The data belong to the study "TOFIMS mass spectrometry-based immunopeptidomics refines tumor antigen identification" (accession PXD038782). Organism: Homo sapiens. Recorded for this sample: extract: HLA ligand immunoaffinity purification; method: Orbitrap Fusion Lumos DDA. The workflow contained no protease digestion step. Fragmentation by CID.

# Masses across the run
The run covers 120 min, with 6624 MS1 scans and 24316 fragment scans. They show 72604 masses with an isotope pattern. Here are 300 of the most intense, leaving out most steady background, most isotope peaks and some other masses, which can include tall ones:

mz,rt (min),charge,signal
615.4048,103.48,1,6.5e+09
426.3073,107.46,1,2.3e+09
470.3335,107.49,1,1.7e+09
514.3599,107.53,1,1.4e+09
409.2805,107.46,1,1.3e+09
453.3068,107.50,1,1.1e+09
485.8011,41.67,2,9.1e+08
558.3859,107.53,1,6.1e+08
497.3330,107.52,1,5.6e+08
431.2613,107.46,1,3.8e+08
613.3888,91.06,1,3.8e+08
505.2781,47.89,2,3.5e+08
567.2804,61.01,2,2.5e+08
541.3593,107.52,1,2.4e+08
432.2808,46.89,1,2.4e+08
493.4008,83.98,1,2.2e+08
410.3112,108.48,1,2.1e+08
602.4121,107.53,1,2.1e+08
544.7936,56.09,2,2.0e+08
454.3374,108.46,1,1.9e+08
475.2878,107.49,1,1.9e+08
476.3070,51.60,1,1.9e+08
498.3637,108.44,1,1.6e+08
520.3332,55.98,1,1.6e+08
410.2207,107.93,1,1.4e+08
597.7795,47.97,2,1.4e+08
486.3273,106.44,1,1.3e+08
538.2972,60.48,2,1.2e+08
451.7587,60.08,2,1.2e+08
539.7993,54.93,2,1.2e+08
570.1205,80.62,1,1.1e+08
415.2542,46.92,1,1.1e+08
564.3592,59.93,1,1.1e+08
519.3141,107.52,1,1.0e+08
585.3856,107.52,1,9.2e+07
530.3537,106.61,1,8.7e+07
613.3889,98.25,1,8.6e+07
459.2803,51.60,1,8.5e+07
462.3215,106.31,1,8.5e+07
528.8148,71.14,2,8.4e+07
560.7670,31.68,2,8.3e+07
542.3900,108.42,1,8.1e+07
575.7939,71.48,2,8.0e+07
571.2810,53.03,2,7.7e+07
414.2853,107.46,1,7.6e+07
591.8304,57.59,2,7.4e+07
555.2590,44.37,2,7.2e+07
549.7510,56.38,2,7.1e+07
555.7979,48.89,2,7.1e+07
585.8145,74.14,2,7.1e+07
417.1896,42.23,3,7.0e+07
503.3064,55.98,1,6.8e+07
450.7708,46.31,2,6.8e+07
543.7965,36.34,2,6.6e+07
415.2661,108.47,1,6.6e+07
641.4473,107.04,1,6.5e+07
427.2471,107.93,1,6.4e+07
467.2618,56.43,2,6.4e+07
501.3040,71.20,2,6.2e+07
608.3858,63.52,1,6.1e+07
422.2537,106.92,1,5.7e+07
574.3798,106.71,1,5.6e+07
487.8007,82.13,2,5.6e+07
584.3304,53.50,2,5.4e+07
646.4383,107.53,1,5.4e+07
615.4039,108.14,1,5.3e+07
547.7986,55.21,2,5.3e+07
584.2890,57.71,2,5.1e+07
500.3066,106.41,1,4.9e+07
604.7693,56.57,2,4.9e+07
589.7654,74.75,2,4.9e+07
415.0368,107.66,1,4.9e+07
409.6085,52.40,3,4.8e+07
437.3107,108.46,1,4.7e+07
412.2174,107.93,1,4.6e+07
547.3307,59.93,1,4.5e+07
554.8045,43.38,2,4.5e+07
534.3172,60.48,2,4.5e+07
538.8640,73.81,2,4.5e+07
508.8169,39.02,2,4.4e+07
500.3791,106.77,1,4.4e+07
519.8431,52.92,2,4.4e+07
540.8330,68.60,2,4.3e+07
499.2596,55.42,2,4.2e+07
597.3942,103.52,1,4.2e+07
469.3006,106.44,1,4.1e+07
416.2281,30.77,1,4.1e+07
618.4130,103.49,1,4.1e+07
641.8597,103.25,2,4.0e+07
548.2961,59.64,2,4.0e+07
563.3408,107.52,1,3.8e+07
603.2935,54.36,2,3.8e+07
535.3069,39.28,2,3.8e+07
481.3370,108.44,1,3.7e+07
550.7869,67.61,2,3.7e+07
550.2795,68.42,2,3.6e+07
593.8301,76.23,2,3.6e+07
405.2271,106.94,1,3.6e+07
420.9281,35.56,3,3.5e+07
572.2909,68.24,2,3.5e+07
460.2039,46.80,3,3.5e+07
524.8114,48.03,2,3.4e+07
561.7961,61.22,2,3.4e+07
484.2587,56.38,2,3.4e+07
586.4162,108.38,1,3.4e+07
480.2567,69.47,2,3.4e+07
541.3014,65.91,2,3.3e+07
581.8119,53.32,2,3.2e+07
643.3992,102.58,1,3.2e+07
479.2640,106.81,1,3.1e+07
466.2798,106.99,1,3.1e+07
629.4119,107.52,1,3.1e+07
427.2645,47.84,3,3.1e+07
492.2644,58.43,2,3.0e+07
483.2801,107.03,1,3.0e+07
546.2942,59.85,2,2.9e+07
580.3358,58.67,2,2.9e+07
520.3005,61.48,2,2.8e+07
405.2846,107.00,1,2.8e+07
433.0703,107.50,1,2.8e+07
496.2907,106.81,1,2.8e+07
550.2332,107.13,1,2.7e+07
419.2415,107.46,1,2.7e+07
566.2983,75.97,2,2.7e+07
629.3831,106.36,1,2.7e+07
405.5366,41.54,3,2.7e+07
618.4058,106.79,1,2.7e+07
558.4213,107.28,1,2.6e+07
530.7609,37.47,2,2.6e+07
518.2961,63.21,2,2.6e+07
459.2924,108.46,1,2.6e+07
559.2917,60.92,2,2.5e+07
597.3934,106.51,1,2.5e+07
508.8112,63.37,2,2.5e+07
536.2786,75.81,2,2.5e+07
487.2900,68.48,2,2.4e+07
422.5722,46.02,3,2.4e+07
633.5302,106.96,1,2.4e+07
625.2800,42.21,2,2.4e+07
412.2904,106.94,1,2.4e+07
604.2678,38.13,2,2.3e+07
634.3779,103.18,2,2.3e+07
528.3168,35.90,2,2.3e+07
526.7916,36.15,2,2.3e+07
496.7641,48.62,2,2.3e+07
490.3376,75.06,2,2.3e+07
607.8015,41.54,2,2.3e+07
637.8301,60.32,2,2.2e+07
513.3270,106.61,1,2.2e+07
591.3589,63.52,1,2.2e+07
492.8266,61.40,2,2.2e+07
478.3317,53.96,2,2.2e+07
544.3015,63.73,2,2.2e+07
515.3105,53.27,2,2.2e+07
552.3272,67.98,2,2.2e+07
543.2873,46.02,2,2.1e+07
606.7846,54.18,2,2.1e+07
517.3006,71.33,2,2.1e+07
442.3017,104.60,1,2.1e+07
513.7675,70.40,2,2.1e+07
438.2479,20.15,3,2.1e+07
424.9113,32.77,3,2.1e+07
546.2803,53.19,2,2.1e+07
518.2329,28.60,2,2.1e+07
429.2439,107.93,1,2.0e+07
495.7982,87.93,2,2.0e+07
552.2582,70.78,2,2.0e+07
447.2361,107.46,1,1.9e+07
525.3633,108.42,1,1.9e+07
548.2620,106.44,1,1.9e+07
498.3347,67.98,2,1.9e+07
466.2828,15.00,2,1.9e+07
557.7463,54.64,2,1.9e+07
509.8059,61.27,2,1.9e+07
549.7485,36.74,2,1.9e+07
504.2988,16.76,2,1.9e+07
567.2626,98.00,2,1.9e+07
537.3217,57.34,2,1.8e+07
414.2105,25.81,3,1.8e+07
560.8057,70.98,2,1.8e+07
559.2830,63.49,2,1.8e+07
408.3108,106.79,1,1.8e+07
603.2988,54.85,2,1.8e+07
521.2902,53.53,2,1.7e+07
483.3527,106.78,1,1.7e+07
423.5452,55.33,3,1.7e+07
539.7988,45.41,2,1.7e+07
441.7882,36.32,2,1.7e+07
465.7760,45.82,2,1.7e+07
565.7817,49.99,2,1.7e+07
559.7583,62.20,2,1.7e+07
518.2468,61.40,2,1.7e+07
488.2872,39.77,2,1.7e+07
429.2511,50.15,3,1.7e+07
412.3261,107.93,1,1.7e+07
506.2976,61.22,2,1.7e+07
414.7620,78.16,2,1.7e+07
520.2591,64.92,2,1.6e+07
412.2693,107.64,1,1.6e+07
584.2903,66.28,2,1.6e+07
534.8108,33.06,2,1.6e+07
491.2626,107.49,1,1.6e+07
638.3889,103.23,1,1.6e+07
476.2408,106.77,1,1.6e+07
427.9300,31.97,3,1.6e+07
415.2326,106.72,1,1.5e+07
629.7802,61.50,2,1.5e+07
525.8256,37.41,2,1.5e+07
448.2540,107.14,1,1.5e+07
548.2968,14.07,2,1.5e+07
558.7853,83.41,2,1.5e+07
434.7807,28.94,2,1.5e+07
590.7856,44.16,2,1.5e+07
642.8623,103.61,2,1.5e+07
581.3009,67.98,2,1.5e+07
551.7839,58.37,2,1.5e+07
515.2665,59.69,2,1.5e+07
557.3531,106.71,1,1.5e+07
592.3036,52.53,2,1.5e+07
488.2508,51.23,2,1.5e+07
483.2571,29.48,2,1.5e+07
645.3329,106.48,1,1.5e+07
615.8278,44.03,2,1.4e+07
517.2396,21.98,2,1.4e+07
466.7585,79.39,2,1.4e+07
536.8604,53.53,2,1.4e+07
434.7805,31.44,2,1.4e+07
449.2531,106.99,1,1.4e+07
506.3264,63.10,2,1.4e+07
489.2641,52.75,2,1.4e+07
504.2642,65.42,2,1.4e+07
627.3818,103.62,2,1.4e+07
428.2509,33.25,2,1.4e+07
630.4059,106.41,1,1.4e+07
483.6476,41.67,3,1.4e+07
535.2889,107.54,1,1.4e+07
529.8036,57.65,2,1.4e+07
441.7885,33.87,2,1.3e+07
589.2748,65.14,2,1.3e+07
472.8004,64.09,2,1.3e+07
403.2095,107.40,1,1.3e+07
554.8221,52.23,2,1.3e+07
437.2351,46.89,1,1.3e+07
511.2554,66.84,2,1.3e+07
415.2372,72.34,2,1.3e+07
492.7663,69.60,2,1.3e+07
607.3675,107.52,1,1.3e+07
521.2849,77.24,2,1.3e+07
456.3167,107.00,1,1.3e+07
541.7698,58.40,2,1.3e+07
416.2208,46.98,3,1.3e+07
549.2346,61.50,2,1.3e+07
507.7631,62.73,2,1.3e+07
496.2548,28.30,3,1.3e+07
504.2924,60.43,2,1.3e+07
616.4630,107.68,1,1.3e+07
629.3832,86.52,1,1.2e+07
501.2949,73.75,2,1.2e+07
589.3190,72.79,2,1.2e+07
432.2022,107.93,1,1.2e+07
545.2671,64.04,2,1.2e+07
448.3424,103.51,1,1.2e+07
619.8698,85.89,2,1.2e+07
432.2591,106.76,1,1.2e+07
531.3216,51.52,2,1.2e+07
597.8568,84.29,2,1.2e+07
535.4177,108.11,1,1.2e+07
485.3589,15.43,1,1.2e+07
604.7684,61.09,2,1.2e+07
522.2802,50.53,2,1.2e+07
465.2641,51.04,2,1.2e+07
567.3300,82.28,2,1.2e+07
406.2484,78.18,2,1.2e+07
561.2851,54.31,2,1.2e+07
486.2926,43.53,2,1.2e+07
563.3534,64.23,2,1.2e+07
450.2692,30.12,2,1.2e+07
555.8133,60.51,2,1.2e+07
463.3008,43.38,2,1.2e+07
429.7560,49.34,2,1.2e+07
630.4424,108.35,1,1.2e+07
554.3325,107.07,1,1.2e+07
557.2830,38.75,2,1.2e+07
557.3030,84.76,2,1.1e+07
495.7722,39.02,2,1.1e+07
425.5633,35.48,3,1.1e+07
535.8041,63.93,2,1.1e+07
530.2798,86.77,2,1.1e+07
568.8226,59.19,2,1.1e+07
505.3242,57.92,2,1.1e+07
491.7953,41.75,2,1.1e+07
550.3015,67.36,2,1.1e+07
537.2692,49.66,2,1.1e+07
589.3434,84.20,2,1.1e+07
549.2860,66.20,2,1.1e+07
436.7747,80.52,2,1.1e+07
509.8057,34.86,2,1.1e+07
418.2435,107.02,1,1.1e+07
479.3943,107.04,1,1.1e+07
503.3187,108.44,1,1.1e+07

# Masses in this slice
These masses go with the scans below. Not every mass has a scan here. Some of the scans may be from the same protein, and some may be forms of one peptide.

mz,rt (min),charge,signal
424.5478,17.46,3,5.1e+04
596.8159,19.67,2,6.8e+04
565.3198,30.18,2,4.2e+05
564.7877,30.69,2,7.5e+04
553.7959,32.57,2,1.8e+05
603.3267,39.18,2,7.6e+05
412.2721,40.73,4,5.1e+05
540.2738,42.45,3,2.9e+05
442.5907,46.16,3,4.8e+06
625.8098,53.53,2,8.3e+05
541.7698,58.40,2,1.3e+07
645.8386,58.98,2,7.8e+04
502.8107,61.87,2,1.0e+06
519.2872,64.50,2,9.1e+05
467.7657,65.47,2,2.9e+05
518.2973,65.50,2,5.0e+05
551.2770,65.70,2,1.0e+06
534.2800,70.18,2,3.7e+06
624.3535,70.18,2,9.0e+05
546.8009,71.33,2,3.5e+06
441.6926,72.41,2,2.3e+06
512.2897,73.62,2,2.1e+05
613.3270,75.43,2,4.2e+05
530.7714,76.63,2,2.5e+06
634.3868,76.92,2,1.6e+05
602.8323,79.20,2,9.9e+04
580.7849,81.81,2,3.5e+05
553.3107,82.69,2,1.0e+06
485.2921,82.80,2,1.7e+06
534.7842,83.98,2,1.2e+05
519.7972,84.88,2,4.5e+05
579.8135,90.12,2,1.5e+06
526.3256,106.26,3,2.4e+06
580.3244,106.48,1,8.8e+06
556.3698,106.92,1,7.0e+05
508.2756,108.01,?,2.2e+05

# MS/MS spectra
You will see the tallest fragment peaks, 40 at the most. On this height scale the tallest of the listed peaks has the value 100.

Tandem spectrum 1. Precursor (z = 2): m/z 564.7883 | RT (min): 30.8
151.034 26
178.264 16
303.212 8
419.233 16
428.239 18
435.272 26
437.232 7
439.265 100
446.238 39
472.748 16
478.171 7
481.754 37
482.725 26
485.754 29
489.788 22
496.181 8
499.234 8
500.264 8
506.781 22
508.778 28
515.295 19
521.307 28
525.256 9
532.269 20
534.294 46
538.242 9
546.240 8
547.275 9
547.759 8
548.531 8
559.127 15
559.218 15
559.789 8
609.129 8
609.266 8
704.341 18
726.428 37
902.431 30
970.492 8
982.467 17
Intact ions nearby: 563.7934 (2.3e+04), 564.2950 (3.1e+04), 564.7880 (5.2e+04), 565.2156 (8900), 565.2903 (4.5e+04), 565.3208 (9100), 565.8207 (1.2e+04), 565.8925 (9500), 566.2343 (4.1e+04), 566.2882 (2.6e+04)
Peak annotations: y2 303.212; y6-H2O 2+ 419.233; y6 2+ 428.239; b8-H2O 2+ 482.725; y7 2+ 485.754; y5 726.428; y7 970.492; b8 982.467
Assignment: GTDEYFIRK
Confidence: 98%

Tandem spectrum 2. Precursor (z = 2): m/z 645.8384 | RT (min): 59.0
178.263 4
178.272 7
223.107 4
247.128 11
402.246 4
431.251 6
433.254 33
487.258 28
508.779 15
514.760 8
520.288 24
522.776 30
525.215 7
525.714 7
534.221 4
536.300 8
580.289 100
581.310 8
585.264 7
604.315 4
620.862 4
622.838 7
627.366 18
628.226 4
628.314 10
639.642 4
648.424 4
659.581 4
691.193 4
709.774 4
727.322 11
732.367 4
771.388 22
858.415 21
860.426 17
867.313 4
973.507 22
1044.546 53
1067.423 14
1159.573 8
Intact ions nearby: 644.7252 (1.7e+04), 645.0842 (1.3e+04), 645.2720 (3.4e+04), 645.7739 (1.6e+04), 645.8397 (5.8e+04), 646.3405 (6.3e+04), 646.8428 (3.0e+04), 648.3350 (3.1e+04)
Peak annotations: y2 247.128; y4 431.251; b3 433.254; b8 2+ 487.258; b4 520.288; b9 2+ 522.776; b10 2+ 580.289; b6 732.367; y7 771.388; y8 858.415; b7 860.426; b8 973.507; b9 1044.546; b10 1159.573
Assignment: RYISPDQLADL
Confidence: 99%

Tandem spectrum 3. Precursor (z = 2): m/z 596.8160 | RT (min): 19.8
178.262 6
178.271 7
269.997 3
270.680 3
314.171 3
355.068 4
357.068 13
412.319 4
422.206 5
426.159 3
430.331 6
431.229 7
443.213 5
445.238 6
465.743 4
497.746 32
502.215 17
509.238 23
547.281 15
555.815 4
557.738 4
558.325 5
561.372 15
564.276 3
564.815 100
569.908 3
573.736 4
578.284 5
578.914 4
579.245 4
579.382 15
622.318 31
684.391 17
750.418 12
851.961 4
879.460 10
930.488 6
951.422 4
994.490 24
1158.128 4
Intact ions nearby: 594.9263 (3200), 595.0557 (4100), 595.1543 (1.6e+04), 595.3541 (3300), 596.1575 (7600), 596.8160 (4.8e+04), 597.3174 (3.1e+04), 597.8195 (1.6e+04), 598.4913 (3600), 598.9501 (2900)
Peak annotations: b3 314.171; y4 422.206; y8-H2O 2+ 431.229; b4 443.213; y5-CH4SO 445.238; y9 2+ 497.746; y5 509.238; y10 2+ 547.281; y6-CH4SO 558.325; precursor-CH4SO 2+ 564.815; y6 622.318; b6 684.391; y7 750.418; y8 879.460; y9-CH4SO 930.488; y9 994.490
Assignment: VVDEKISAM(+15.99)GK
Confidence: 99%

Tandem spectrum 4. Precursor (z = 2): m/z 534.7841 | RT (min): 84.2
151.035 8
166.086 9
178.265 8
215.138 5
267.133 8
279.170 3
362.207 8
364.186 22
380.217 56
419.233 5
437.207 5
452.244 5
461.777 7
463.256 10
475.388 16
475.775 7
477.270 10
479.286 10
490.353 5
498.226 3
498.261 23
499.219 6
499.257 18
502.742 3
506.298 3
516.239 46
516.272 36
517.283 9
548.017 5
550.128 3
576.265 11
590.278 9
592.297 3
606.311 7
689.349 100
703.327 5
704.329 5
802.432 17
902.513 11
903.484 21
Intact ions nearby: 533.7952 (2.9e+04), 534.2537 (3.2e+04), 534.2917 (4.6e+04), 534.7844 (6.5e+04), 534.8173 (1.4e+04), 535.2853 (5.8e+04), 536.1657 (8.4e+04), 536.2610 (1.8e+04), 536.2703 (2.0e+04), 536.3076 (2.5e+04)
Peak annotations: y1 166.086; int LT 215.138; y2 267.133; y3-H2O 362.207; int YLS 364.186; y3 380.217; y4 479.286; b5 590.278; b6 689.349; b7 802.432; b8 903.484
Assignment: PYLSEVLTF
Confidence: 85%
Close rivals: another sequence or form (15%)

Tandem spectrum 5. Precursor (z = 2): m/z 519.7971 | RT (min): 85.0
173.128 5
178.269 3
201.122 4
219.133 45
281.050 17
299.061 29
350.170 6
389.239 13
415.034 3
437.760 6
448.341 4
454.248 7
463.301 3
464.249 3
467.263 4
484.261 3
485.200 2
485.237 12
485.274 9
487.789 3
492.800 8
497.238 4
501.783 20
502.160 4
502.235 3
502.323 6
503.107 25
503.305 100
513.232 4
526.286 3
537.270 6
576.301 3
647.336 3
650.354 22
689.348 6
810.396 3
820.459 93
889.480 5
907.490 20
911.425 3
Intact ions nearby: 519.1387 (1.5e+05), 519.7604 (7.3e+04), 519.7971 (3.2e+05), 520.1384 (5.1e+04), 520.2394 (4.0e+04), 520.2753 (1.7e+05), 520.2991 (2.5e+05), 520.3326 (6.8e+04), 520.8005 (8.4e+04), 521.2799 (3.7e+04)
Peak annotations: y2-H2O 201.122; y2 219.133; y4 389.239; int YYIG 497.238; y5 502.323; b4 537.270; b5 650.354; b7 820.459; b8-H2O 889.480; b8 907.490
Assignment: LPYYIGISI
Confidence: 99%

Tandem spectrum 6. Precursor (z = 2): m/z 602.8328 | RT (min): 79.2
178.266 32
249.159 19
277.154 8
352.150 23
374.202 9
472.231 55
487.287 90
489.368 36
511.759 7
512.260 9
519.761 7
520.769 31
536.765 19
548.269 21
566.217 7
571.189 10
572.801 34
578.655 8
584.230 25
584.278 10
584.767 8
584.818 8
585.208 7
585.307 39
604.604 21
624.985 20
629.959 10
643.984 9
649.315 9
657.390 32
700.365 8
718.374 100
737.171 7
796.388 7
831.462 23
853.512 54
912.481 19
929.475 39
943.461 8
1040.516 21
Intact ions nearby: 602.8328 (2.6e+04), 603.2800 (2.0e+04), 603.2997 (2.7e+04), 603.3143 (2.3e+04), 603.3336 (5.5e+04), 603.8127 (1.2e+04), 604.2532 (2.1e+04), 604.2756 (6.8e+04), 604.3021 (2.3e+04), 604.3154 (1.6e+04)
Peak annotations: b3 352.150; y3 374.202; y4 487.287; b5 548.269; y6 657.390; b7-H2O 700.365; b7 718.374; b8 831.462; y8 853.512
Assignment: SYTPVGLIQNL
Confidence: 90%

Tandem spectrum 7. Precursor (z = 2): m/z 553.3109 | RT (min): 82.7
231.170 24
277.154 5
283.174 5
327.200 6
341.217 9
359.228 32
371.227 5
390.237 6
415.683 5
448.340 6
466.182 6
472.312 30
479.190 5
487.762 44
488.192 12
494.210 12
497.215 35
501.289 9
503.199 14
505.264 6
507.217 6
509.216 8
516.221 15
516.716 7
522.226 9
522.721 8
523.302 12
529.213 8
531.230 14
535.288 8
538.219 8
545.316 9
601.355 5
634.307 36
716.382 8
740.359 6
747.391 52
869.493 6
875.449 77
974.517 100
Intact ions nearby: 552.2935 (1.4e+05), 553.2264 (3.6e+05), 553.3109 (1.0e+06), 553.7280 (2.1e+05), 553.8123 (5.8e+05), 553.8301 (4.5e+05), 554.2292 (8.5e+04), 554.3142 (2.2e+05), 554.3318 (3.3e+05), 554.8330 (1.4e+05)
Peak annotations: y2 231.170; b2 277.154; y3-H2O 341.217; y3 359.228; b3 390.237; y4 472.312; b4 505.264; y5 601.355; b5 634.307; y6 716.382; b6 747.391; b7 875.449; b8 974.517
Assignment: IYLDELQVI
Confidence: 99%

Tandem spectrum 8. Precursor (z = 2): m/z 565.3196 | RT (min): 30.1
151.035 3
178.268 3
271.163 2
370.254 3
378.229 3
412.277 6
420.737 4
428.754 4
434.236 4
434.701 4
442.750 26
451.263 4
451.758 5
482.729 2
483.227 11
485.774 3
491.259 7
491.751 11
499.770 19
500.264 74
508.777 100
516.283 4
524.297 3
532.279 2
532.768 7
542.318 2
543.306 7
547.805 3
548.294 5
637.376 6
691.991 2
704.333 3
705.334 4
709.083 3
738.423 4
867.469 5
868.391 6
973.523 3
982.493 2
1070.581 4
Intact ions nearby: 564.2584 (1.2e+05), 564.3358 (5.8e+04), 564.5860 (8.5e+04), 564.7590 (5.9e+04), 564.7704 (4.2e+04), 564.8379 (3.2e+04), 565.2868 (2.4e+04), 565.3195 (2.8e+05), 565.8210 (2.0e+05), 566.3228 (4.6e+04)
Peak annotations: b4 2+ 271.163; b6 2+ 378.229; b3 412.277; b7-NH3 2+ 434.236; b7 2+ 442.750; b8-NH3 2+ 491.259; b8 2+ 499.770; b4-NH3 524.297; b5-NH3 637.376; b6-NH3 738.423; b7-NH3 867.469; y8 973.523
Assignment: RVREITENL
Confidence: 98%

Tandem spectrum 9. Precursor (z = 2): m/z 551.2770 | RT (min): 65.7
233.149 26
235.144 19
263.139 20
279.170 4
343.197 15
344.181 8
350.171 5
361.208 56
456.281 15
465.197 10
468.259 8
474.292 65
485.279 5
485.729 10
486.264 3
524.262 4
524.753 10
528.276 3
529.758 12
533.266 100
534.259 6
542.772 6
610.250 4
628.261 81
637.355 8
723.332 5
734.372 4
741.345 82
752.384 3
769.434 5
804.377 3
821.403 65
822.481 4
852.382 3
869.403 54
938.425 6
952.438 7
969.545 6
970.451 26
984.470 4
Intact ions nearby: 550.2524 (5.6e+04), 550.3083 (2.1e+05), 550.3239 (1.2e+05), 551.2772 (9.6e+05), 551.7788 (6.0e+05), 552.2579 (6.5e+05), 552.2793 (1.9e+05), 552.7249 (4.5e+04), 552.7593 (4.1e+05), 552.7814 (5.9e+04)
Peak annotations: y2 233.149; a2 235.144; b2 263.139; y3-H2O 343.197; y3-NH3 344.181; b3 350.171; y3 361.208; y4-H2O 456.281; b4 465.197; y4 474.292; b5-H2O 610.250; b5 628.261; y5 637.355; b6-H2O 723.332; y6-H2O 734.372; b6 741.345; y6 752.384; y7-H2O 821.403; b7-NH3 852.382; b7 869.403; b8-H2O 952.438; b8 970.451; y8-H2O 984.470
Assignment: VYSDYLQTI
Confidence: 99%

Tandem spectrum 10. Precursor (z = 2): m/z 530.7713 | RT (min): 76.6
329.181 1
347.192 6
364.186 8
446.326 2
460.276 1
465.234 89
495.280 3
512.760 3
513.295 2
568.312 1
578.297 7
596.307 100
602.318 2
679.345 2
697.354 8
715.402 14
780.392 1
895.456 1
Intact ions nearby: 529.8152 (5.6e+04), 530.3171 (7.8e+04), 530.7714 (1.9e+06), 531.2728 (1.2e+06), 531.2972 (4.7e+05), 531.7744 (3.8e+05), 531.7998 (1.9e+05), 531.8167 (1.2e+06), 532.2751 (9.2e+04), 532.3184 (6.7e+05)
Peak annotations: y3 364.186; y4 465.234; a5 568.312; b5-H2O 578.297; b5 596.307; b6-H2O 679.345; b6 697.354; y7-H2O 780.392; b8 895.456
Assignment: VYSFVTPTF
Confidence: 90%

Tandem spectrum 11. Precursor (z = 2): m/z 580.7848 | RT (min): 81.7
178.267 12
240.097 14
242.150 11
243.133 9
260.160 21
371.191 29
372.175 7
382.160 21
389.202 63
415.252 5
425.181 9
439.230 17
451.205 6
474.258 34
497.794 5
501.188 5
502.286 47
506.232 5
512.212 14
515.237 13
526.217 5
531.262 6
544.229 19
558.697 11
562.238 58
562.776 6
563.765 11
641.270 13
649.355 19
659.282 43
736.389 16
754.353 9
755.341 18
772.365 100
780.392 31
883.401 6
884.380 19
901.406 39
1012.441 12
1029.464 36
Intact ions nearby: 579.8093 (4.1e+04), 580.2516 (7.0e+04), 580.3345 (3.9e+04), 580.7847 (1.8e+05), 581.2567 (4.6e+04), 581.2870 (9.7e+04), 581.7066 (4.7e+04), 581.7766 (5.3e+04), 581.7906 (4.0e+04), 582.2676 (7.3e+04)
Peak annotations: y2-H2O 242.150; y2-NH3 243.133; y2 260.160; y3-H2O 371.191; y3-NH3 372.175; y3 389.202; b3 425.181; y4 502.286; b4 512.212; b5-H2O 641.270; y5 649.355; b5 659.282; y6 736.389; b6-H2O 754.353; b6-NH3 755.341; b6 772.365; b7-H2O 883.401; b7-NH3 884.380; b7 901.406; b8-NH3 1012.441; b8 1029.464
Assignment: FYNSFLEQL
Confidence: 99%

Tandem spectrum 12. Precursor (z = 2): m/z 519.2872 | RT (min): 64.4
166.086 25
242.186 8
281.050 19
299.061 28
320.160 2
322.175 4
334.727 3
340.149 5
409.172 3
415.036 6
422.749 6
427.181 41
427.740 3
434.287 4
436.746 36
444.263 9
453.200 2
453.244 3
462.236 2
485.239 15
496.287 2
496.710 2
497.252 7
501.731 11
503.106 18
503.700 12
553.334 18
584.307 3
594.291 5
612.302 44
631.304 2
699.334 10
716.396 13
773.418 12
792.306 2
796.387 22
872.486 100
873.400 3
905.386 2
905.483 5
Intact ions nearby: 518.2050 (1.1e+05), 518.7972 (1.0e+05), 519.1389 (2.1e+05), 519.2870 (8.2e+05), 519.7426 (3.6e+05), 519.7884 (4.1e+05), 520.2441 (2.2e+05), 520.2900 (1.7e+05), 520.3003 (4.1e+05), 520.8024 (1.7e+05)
Peak annotations: y1 166.086; b2 242.186; int VYG 320.160; y3 322.175; b8-H2O 2+ 427.740; b8 2+ 436.746; y4 485.239; b5 553.334; y5 584.307; int PDVYGV 631.304; y6 699.334; b6 716.396; b7 773.418; y7 796.387; b8 872.486
Assignment: KLPDVYGVF
Confidence: 99%

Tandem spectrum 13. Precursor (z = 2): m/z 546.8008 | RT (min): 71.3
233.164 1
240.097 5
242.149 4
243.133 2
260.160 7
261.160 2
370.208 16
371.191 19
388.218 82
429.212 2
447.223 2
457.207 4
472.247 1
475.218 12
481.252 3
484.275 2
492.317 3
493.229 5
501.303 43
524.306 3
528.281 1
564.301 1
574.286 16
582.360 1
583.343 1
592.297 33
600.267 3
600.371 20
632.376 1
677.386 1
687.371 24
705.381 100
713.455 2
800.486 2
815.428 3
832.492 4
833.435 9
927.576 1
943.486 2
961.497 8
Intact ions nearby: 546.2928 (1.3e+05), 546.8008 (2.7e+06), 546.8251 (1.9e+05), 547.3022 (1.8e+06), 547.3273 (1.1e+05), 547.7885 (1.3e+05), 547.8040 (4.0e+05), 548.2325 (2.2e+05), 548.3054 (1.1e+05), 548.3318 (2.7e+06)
Peak annotations: y2-H2O 242.149; y2-NH3 243.133; y2 260.160; y3-H2O 370.208; y3-NH3 371.191; y3 388.218; b4-H2O 475.218; y4-NH3 484.275; b4 493.229; y4 501.303; a5 564.301; b5-H2O 574.286; y5-NH3 583.343; b5 592.297; y5 600.371; a6 677.386; b6-H2O 687.371; b6 705.381; y6 713.455; y7 800.486; b7-H2O 815.428; b7 833.435; b8-H2O 943.486; b8 961.497
Assignment: EYSIVIQQL
Confidence: 99%

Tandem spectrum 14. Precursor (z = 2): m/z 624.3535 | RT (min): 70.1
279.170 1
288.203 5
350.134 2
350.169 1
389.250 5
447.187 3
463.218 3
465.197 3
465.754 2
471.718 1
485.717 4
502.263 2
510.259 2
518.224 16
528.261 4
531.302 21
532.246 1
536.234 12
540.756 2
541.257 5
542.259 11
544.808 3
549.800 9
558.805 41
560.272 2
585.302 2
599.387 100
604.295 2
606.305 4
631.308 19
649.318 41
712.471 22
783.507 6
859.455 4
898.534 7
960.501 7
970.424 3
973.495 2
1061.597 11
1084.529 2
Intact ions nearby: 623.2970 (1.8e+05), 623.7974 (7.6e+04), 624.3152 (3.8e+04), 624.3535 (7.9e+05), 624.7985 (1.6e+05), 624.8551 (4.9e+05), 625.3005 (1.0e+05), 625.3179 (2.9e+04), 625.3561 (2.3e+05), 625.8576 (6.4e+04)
Peak annotations: y2 288.203; int YDA 350.134; b3 350.169; y3 389.250; b4-H2O 447.187; int YDAL 463.218; b4 465.197; b5-H2O 518.224; y9 2+ 531.302; b5 536.234; b10-H2O 2+ 549.800; b10 2+ 558.805; y5 599.387; b6-H2O 631.308; b6 649.318; y6 712.471; y7 783.507; b8 859.455; y8 898.534; b9 960.501; y9 1061.597
Assignment: SVYDALPLTRL
Confidence: 99%

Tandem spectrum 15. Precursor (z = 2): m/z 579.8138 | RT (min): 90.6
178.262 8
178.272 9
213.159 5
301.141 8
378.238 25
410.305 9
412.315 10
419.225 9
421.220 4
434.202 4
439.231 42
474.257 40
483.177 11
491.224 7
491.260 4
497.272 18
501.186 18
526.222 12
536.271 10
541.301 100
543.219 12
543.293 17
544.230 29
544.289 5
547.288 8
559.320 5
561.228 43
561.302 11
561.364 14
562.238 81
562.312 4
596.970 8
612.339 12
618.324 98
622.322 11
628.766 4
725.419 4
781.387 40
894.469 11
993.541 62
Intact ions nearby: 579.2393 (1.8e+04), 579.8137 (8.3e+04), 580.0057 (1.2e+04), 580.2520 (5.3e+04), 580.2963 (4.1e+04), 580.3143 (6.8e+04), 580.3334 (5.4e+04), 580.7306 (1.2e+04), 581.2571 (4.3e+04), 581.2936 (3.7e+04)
Peak annotations: int LV 213.159; y3 378.238; b4 434.202; y4 541.301; b5 547.288; y5 612.339; b6 618.324; y6 725.419; b7 781.387; b8 894.469; b9 993.541
Assignment: AYAQLAYLVF
Confidence: 99%

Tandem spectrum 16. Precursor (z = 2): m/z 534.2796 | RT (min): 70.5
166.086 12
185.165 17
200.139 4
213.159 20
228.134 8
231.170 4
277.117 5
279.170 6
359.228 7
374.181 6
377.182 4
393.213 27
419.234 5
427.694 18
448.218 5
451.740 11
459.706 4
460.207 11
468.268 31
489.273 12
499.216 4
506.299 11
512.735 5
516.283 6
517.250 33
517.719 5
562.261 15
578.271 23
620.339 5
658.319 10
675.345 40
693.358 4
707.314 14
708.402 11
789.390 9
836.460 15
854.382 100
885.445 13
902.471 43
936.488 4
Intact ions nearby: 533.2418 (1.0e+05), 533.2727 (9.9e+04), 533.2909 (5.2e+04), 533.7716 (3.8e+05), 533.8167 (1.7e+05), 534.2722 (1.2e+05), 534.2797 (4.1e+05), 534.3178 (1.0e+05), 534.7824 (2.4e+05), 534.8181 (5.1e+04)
Peak annotations: y1 166.086; y2 279.170; b3 377.182; y3 393.213; b4 448.218; y4-NH3 489.273; y4 506.299; b5 562.261; y5 620.339; b6-NH3 658.319; b6 675.345; b7 789.390; b8-NH3 885.445; b8 902.471
Assignment: VYNANINLF
Confidence: 99%

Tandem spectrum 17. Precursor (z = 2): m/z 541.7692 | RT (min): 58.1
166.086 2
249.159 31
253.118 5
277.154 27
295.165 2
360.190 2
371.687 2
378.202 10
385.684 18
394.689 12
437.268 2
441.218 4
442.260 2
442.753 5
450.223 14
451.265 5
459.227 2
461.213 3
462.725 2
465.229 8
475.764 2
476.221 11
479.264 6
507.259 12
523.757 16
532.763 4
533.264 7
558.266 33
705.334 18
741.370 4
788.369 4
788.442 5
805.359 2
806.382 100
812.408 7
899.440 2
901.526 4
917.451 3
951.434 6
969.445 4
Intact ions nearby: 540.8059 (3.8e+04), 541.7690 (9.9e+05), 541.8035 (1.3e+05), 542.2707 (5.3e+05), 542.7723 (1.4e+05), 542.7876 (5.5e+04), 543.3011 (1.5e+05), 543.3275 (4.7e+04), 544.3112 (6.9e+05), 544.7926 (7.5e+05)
Peak annotations: y1 166.086; a2 249.159; y2 253.118; b2 277.154; b3-H2O 360.190; b3 378.202; y7-H2O 2+ 394.689; b8-H2O 2+ 450.223; b8 2+ 459.227; y4 461.213; y8-H2O 2+ 476.221; b4-H2O 507.259; precursor-H2O 2+ 532.763; y5 558.266; y6 705.334; b6-H2O 741.370; y7-H2O 788.369; y7 806.382; b7-H2O 812.408; b8-H2O 899.440; b8 917.451; y8-H2O 951.434; y8 969.445
Assignment: IYTFPHASF
Confidence: 95%

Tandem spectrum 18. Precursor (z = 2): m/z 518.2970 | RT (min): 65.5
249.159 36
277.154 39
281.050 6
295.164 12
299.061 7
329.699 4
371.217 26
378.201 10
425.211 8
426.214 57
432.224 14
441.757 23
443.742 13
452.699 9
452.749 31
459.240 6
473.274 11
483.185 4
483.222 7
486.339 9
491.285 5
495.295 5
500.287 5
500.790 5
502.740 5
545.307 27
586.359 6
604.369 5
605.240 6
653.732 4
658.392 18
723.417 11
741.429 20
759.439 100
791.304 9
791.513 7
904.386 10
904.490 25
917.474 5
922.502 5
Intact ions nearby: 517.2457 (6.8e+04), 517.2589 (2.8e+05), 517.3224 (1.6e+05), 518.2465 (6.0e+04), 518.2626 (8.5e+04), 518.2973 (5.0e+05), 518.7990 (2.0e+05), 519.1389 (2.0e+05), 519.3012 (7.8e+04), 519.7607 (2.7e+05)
Peak annotations: a2 249.159; b2 277.154; y2 295.164; y5 2+ 329.699; b6 2+ 371.217; b3 378.201; y3 432.224; b7-H2O 2+ 443.742; b7 2+ 452.749; b4-H2O 473.274; b4 491.285; y4 545.307; b5-H2O 586.359; b5 604.369; y5 658.392; b6-H2O 723.417; b6 741.429; y6 759.439; b7 904.490; y7 922.502
Assignment: IYTLIHYI
Confidence: 99%

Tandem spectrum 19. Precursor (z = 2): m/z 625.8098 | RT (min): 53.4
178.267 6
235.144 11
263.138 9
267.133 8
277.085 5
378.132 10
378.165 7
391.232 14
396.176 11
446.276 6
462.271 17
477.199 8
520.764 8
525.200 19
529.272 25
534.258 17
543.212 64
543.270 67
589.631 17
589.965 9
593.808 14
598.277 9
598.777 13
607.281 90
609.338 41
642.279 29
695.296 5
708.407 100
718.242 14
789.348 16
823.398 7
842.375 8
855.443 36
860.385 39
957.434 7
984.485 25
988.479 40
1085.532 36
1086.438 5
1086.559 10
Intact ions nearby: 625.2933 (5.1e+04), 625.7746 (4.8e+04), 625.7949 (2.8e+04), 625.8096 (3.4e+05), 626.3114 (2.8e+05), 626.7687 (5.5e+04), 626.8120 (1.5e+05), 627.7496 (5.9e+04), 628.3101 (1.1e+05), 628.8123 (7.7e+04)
Peak annotations: a2 235.144; b2 263.138; y2 267.133; int M(+15.99)E 277.085; int M(+15.99)ET 378.132; y3-H2O 378.165; b3 391.232; y3 396.176; int KAFV 446.276; b4 462.271; int VM(+15.99)ET 477.199; y4-H2O 525.200; y4 543.212; b9 2+ 543.270; precursor-CH4SO 2+ 593.808; b5 609.338; y5 642.279; b6 708.407; y6 789.348; y7-H2O 842.375; b7 855.443; y7 860.385; b8 984.485; y8 988.479; b9 1085.532
Assignment: VYKAFVM(+15.99)ETF
Confidence: 99%

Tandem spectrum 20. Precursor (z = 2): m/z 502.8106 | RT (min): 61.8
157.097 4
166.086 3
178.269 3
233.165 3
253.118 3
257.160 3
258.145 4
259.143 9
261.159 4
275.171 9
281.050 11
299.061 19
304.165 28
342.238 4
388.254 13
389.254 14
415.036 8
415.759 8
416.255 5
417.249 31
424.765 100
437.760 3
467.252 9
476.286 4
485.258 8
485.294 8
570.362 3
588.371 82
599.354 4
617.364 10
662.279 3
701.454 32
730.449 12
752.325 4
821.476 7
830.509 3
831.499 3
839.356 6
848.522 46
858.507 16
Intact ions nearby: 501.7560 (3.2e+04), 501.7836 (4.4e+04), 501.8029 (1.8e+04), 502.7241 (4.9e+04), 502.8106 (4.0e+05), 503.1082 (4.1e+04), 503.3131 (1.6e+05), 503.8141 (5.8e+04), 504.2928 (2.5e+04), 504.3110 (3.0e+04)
Peak annotations: b2 157.097; int FL-CO 233.165; y2-H2O 257.160; y2-NH3 258.145; int FL 261.159; y2 275.171; b3 304.165; y3 388.254; a4 389.254; y7-H2O 2+ 415.759; y7-NH3 2+ 416.255; b4 417.249; y7 2+ 424.765; y5-H2O 570.362; y5 588.371; b6-H2O 599.354; b6 617.364; y6 701.454; b7 730.449; y7-H2O 830.509; y7-NH3 831.499; y7 848.522; b8 858.507
Assignment: GVFLSLIQK
Confidence: 99%

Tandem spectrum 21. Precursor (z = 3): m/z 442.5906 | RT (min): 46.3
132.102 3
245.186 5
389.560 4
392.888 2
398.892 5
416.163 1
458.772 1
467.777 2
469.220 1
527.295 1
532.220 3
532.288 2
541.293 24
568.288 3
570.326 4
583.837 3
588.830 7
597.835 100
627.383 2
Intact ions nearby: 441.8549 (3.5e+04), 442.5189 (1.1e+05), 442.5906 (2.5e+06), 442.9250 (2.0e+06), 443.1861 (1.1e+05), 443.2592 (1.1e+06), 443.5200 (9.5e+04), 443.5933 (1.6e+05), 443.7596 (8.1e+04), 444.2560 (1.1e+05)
Peak annotations: y1 132.102; y2 245.186; b4 469.220; b10-H2O 2+ 532.288; b10 2+ 541.293; b5 568.288; b11-H2O 2+ 588.830; b11 2+ 597.835
Assignment: YPHAVGKNTLLI
Confidence: 90%

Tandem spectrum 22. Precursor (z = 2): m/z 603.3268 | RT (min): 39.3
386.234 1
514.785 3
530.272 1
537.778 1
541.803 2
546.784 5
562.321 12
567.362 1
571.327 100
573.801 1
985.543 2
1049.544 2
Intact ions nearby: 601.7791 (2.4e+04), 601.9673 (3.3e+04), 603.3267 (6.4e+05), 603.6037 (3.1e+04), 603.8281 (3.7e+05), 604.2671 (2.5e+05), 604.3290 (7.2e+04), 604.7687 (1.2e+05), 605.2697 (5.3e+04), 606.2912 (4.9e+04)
Peak annotations: b4 530.272; b8 2+ 537.778; precursor-CH4SO 2+ 571.327; y8-CH4SO 985.543; y8 1049.544
Assignment: RPFERIM(+15.99)QL
Confidence: 90%

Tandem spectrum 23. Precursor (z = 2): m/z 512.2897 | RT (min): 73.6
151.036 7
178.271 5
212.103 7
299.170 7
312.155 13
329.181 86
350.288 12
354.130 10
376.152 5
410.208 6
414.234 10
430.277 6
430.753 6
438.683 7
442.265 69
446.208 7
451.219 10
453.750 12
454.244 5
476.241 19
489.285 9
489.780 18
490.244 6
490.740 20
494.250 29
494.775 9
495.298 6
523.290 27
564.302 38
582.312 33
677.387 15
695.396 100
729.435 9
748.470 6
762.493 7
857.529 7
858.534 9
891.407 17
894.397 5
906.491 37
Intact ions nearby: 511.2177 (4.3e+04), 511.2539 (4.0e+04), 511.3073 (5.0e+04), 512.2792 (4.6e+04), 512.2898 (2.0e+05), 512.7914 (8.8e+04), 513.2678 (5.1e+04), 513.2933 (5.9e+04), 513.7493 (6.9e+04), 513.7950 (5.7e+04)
Peak annotations: int PN 212.103; y3-NH3 312.155; y3 329.181; y4 442.265; b4-H2O 451.219; b5-H2O 564.302; b5 582.312; b6-H2O 677.387; b6 695.396; b8 906.491
Assignment: EPIEILPNV
Confidence: 90%

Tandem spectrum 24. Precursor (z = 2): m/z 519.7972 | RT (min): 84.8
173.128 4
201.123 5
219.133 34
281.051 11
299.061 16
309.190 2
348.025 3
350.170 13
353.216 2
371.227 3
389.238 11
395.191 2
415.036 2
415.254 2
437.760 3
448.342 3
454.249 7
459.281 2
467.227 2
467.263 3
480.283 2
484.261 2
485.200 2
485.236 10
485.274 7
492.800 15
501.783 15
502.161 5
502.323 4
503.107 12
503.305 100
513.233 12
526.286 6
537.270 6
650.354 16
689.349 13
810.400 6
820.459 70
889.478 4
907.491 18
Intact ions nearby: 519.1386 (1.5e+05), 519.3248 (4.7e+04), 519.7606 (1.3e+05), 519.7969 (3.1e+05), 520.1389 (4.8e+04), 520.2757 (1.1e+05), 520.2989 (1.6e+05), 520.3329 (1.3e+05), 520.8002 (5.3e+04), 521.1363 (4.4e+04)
The same precursor as scan 5 and at about the same time. The peaks in common include scan 5's b4, b5, b7, b8, y2, y4 and y5.
Peak annotations: y2-H2O 201.123; y2 219.133; y4-H2O 371.227; y4 389.238; y5 502.323; b4 537.270; b5 650.354; b7 820.459; b8-H2O 889.478; b8 907.491
Assignment: LPYYIGISI
Confidence: 99%

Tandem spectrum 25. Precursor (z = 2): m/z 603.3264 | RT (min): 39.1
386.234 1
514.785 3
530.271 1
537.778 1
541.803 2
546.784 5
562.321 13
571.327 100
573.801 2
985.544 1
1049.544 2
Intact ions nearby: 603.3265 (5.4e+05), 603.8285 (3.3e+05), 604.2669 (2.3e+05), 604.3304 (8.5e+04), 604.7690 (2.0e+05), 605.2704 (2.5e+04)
The same precursor as scan 22 and at about the same time. Recurring here: that scan's b4, b8 2+ and y8.
Peak annotations: b4 530.271; b8 2+ 537.778; precursor-CH4SO 2+ 571.327; y8-CH4SO 985.544; y8 1049.544
Assignment: RPFERIM(+15.99)QL
Confidence: 90%

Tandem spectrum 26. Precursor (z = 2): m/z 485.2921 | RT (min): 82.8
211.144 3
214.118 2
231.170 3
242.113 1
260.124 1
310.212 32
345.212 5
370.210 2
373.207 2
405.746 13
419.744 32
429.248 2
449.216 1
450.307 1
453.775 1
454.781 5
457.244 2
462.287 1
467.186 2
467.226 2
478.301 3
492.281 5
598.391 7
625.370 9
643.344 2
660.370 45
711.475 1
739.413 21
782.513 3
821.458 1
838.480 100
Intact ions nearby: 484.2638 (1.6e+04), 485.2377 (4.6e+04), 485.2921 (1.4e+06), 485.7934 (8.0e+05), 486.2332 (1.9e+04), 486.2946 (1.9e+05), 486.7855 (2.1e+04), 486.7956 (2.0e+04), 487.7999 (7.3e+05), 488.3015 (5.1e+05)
Peak annotations: b2 211.144; int NV 214.118; y2 231.170; b3 310.212; y3 345.212; a5 450.307; b5 478.301; y4 492.281; b6 625.370; y6-NH3 643.344; y6 660.370; b7 739.413; b8-NH3 821.458; b8 838.480
Assignment: LPVPAFNVI
Confidence: 98%

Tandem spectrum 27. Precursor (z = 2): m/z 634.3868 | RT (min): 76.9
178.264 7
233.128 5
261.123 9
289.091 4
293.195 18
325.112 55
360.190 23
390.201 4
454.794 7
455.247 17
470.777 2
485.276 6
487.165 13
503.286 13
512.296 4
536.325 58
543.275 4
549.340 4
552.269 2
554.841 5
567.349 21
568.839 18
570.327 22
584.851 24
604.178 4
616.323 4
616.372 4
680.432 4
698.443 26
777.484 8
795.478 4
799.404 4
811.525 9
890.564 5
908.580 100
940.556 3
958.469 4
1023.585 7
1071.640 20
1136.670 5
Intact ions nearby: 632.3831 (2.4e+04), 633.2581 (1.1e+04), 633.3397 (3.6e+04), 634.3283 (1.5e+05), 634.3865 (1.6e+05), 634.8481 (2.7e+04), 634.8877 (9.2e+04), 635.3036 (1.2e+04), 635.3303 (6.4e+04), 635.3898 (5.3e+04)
Peak annotations: int PY-CO 233.128; int PY 261.123; b3 360.190; y8 2+ 454.794; b9-H2O 2+ 503.286; b9 2+ 512.296; y9 2+ 536.325; int PKIDL 567.349; b10 2+ 568.839; b5 570.327; y10 2+ 584.851; y6-H2O 680.432; y6 698.443; b7 795.478; y7 811.525; y8 908.580; b9 1023.585; y9 1071.640; b10 1136.670
Assignment: VPYPLPKIDLI
Confidence: 99%

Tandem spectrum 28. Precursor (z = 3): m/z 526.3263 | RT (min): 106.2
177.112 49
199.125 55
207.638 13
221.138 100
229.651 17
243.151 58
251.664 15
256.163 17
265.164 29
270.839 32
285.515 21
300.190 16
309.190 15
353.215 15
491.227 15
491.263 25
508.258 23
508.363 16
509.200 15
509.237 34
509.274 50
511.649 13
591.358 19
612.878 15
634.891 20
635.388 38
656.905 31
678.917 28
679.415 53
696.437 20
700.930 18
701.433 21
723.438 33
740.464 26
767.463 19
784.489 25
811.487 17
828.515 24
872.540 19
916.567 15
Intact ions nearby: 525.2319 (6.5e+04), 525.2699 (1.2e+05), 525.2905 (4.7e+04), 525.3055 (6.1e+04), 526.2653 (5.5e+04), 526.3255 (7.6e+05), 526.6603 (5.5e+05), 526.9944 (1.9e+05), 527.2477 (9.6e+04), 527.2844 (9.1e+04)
Peak annotations: -
Assignment: not identified

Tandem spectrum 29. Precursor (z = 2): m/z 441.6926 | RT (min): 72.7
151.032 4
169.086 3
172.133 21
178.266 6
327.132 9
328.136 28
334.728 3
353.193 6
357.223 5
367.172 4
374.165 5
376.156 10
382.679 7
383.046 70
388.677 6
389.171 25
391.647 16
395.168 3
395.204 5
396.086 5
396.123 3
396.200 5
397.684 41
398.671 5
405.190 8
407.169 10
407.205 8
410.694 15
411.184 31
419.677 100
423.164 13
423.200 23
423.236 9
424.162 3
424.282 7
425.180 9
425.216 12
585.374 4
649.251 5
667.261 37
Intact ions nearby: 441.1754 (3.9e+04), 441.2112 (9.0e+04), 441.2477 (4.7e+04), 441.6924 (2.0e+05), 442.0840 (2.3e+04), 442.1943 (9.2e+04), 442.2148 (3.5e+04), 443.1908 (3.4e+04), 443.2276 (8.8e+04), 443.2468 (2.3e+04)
Peak annotations: -
Assignment: not identified

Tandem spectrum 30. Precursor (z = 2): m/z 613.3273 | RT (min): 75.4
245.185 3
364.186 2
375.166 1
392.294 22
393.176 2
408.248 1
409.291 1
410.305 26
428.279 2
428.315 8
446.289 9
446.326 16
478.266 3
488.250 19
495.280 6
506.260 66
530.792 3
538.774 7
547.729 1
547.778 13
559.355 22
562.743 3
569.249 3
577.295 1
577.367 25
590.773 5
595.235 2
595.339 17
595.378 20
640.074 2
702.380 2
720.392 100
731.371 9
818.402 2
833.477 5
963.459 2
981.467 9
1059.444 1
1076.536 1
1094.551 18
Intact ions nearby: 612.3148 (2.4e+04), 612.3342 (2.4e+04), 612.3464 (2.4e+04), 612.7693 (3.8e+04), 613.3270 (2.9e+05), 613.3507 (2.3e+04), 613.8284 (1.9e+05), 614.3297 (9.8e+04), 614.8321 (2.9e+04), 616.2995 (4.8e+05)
Peak annotations: y2 245.185; int SYL 364.186; b4-H2O 375.166; b4 393.176; y3 408.248; a5 478.266; b5-H2O 488.250; y4 495.280; b5 506.260; y6-H2O 702.380; y6 720.392; b7 731.371; b8 818.402; y7 833.477; b9-H2O 963.459; b9 981.467; b10-H2O 1076.536; b10 1094.551
Assignment: AGTYLPQSYLI
Confidence: 98%

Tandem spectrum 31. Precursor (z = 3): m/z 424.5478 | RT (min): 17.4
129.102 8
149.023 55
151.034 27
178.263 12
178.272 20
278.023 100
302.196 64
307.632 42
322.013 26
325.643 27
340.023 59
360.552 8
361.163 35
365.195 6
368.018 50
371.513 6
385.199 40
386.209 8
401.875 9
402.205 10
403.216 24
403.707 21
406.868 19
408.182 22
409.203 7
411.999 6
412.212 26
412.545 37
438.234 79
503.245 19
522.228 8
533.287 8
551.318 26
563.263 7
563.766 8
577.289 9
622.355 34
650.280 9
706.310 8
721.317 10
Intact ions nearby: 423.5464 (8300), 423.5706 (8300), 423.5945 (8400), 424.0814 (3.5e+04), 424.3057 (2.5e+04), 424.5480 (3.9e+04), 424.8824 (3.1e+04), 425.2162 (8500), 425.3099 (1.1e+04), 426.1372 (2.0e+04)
Peak annotations: y1-H2O 129.102; b6 2+ 325.643; b7 2+ 361.163; y6 2+ 385.199; precursor-CH4SO 3+ 403.216; y3 438.234; b5 503.245; y4 551.318; b10 2+ 563.263; b10 2+ iso1 563.766; y5 622.355; b6 650.280; b7 721.317
Assignment: KASSEM(+15.99)ALYQK
Confidence: 99%

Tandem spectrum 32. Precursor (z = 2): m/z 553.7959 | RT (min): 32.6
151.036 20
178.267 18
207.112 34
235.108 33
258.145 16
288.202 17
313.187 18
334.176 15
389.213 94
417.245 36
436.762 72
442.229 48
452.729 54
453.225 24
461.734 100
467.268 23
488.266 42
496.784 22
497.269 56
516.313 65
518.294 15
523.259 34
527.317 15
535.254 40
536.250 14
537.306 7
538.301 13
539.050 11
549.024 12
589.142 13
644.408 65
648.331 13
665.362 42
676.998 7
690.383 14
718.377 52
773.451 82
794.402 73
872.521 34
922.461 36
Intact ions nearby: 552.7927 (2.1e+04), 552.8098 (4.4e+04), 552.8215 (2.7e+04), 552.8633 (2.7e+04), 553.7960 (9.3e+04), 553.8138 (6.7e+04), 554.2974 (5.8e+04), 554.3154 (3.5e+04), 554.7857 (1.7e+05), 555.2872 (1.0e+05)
Peak annotations: y2-NH3 258.145; b3 313.187; y3 389.213; b4 442.229; y7-H2O 2+ 452.729; y7-NH3 2+ 453.225; y7 2+ 461.734; y4-NH3 535.254; b5-H2O 537.306; y5-NH3 648.331; y5 665.362; b6 718.377; y6 794.402; y7 922.461
Assignment: ALQEIYNQK
Confidence: 99%
Looks chimeric with: AYVEKVERL (2+, m/z 553.81): b2 235.108; y2 288.202; b3 334.176; y3 417.245; y4 516.313; y5 644.408; b6 690.383; y6 773.451; y7 872.521

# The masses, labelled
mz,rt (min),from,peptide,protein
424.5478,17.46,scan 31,KASSEM(+15.99)ALYQK,OXA1L
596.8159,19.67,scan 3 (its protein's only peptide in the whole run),VVDEKISAM(+15.99)GK,TRAPPC2L (rests on one peptide)
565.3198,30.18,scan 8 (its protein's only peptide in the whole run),RVREITENL,LCP1 (rests on one peptide)
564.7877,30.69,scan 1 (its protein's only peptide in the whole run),GTDEYFIRK,CHRNB1 (rests on one peptide)
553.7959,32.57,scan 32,ALQEIYNQK,AGPAT3
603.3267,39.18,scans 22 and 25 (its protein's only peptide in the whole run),RPFERIM(+15.99)QL,ARFGEF3 (rests on one peptide)
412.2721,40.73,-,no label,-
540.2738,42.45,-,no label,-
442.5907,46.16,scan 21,YPHAVGKNTLLI,DDOST
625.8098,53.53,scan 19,VYKAFVM(+15.99)ETF,TMEM147
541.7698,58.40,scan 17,IYTFPHASF,BTN3A3
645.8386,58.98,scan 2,RYISPDQLADL,ENO1
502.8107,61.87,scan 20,GVFLSLIQK,SBNO2
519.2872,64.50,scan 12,KLPDVYGVF,DDOST
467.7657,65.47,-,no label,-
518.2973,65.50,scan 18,IYTLIHYI,ATM
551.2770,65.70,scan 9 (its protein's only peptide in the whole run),VYSDYLQTI,PCED1B (rests on one peptide)
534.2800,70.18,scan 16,VYNANINLF,PKD2 (or a close relative)
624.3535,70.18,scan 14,SVYDALPLTRL,ATM
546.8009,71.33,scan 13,EYSIVIQQL,DDOST
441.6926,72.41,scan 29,no label,-
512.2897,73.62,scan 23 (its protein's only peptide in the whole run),EPIEILPNV,BTBD1 (rests on one peptide)
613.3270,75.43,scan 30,AGTYLPQSYLI,ITM2B
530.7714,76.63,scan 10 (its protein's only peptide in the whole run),VYSFVTPTF,PLXNA3 (rests on one peptide)
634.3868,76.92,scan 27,VPYPLPKIDLI,NPEPPSL1 (or a close relative)
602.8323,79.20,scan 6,SYTPVGLIQNL,OXA1L
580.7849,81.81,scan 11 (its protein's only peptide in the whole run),FYNSFLEQL,DTD1 (rests on one peptide)
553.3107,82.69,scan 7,IYLDELQVI,RNF25
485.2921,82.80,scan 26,LPVPAFNVI,ENO1 (or a close relative)
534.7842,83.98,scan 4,PYLSEVLTF,-
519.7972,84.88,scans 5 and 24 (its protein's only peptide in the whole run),LPYYIGISI,CXCR4 (rests on one peptide)
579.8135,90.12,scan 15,AYAQLAYLVF,PKD2
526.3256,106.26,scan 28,no label,-
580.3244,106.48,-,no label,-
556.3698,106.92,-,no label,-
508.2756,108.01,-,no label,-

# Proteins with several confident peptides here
- Scans 2 and 26: 2 peptides of Alpha-enolase (ENO1, P06733). These scans cover residues 145-153 and 269-279 of its 434 residues. 1 of the peptides could also come from a close relative.
- Scans 6 and 31: 2 peptides of Mitochondrial inner membrane protein OXA1L (OXA1L, Q15070). These scans cover residues 118-128 and 197-207 of its 435 residues.
- Scans 12, 13 and 21: 3 peptides of Dolichyl-diphosphooligosaccharide--protein glycosyltransferase 48 kDa subunit (DDOST, P39656). These scans cover residues 233-244, 332-340 and 380-388 of its 456 residues.
- Scans 14 and 18: 2 peptides of Serine-protein kinase ATM (ATM, Q13315). These scans cover residues 1469-1476 and 1601-1611 of its 3056 residues.
- Scans 15 and 16: 2 peptides of Polycystin-2 (PKD2, Q13563). These scans cover residues 428-436 and 610-619 of its 968 residues. 1 of the peptides could also come from a close relative.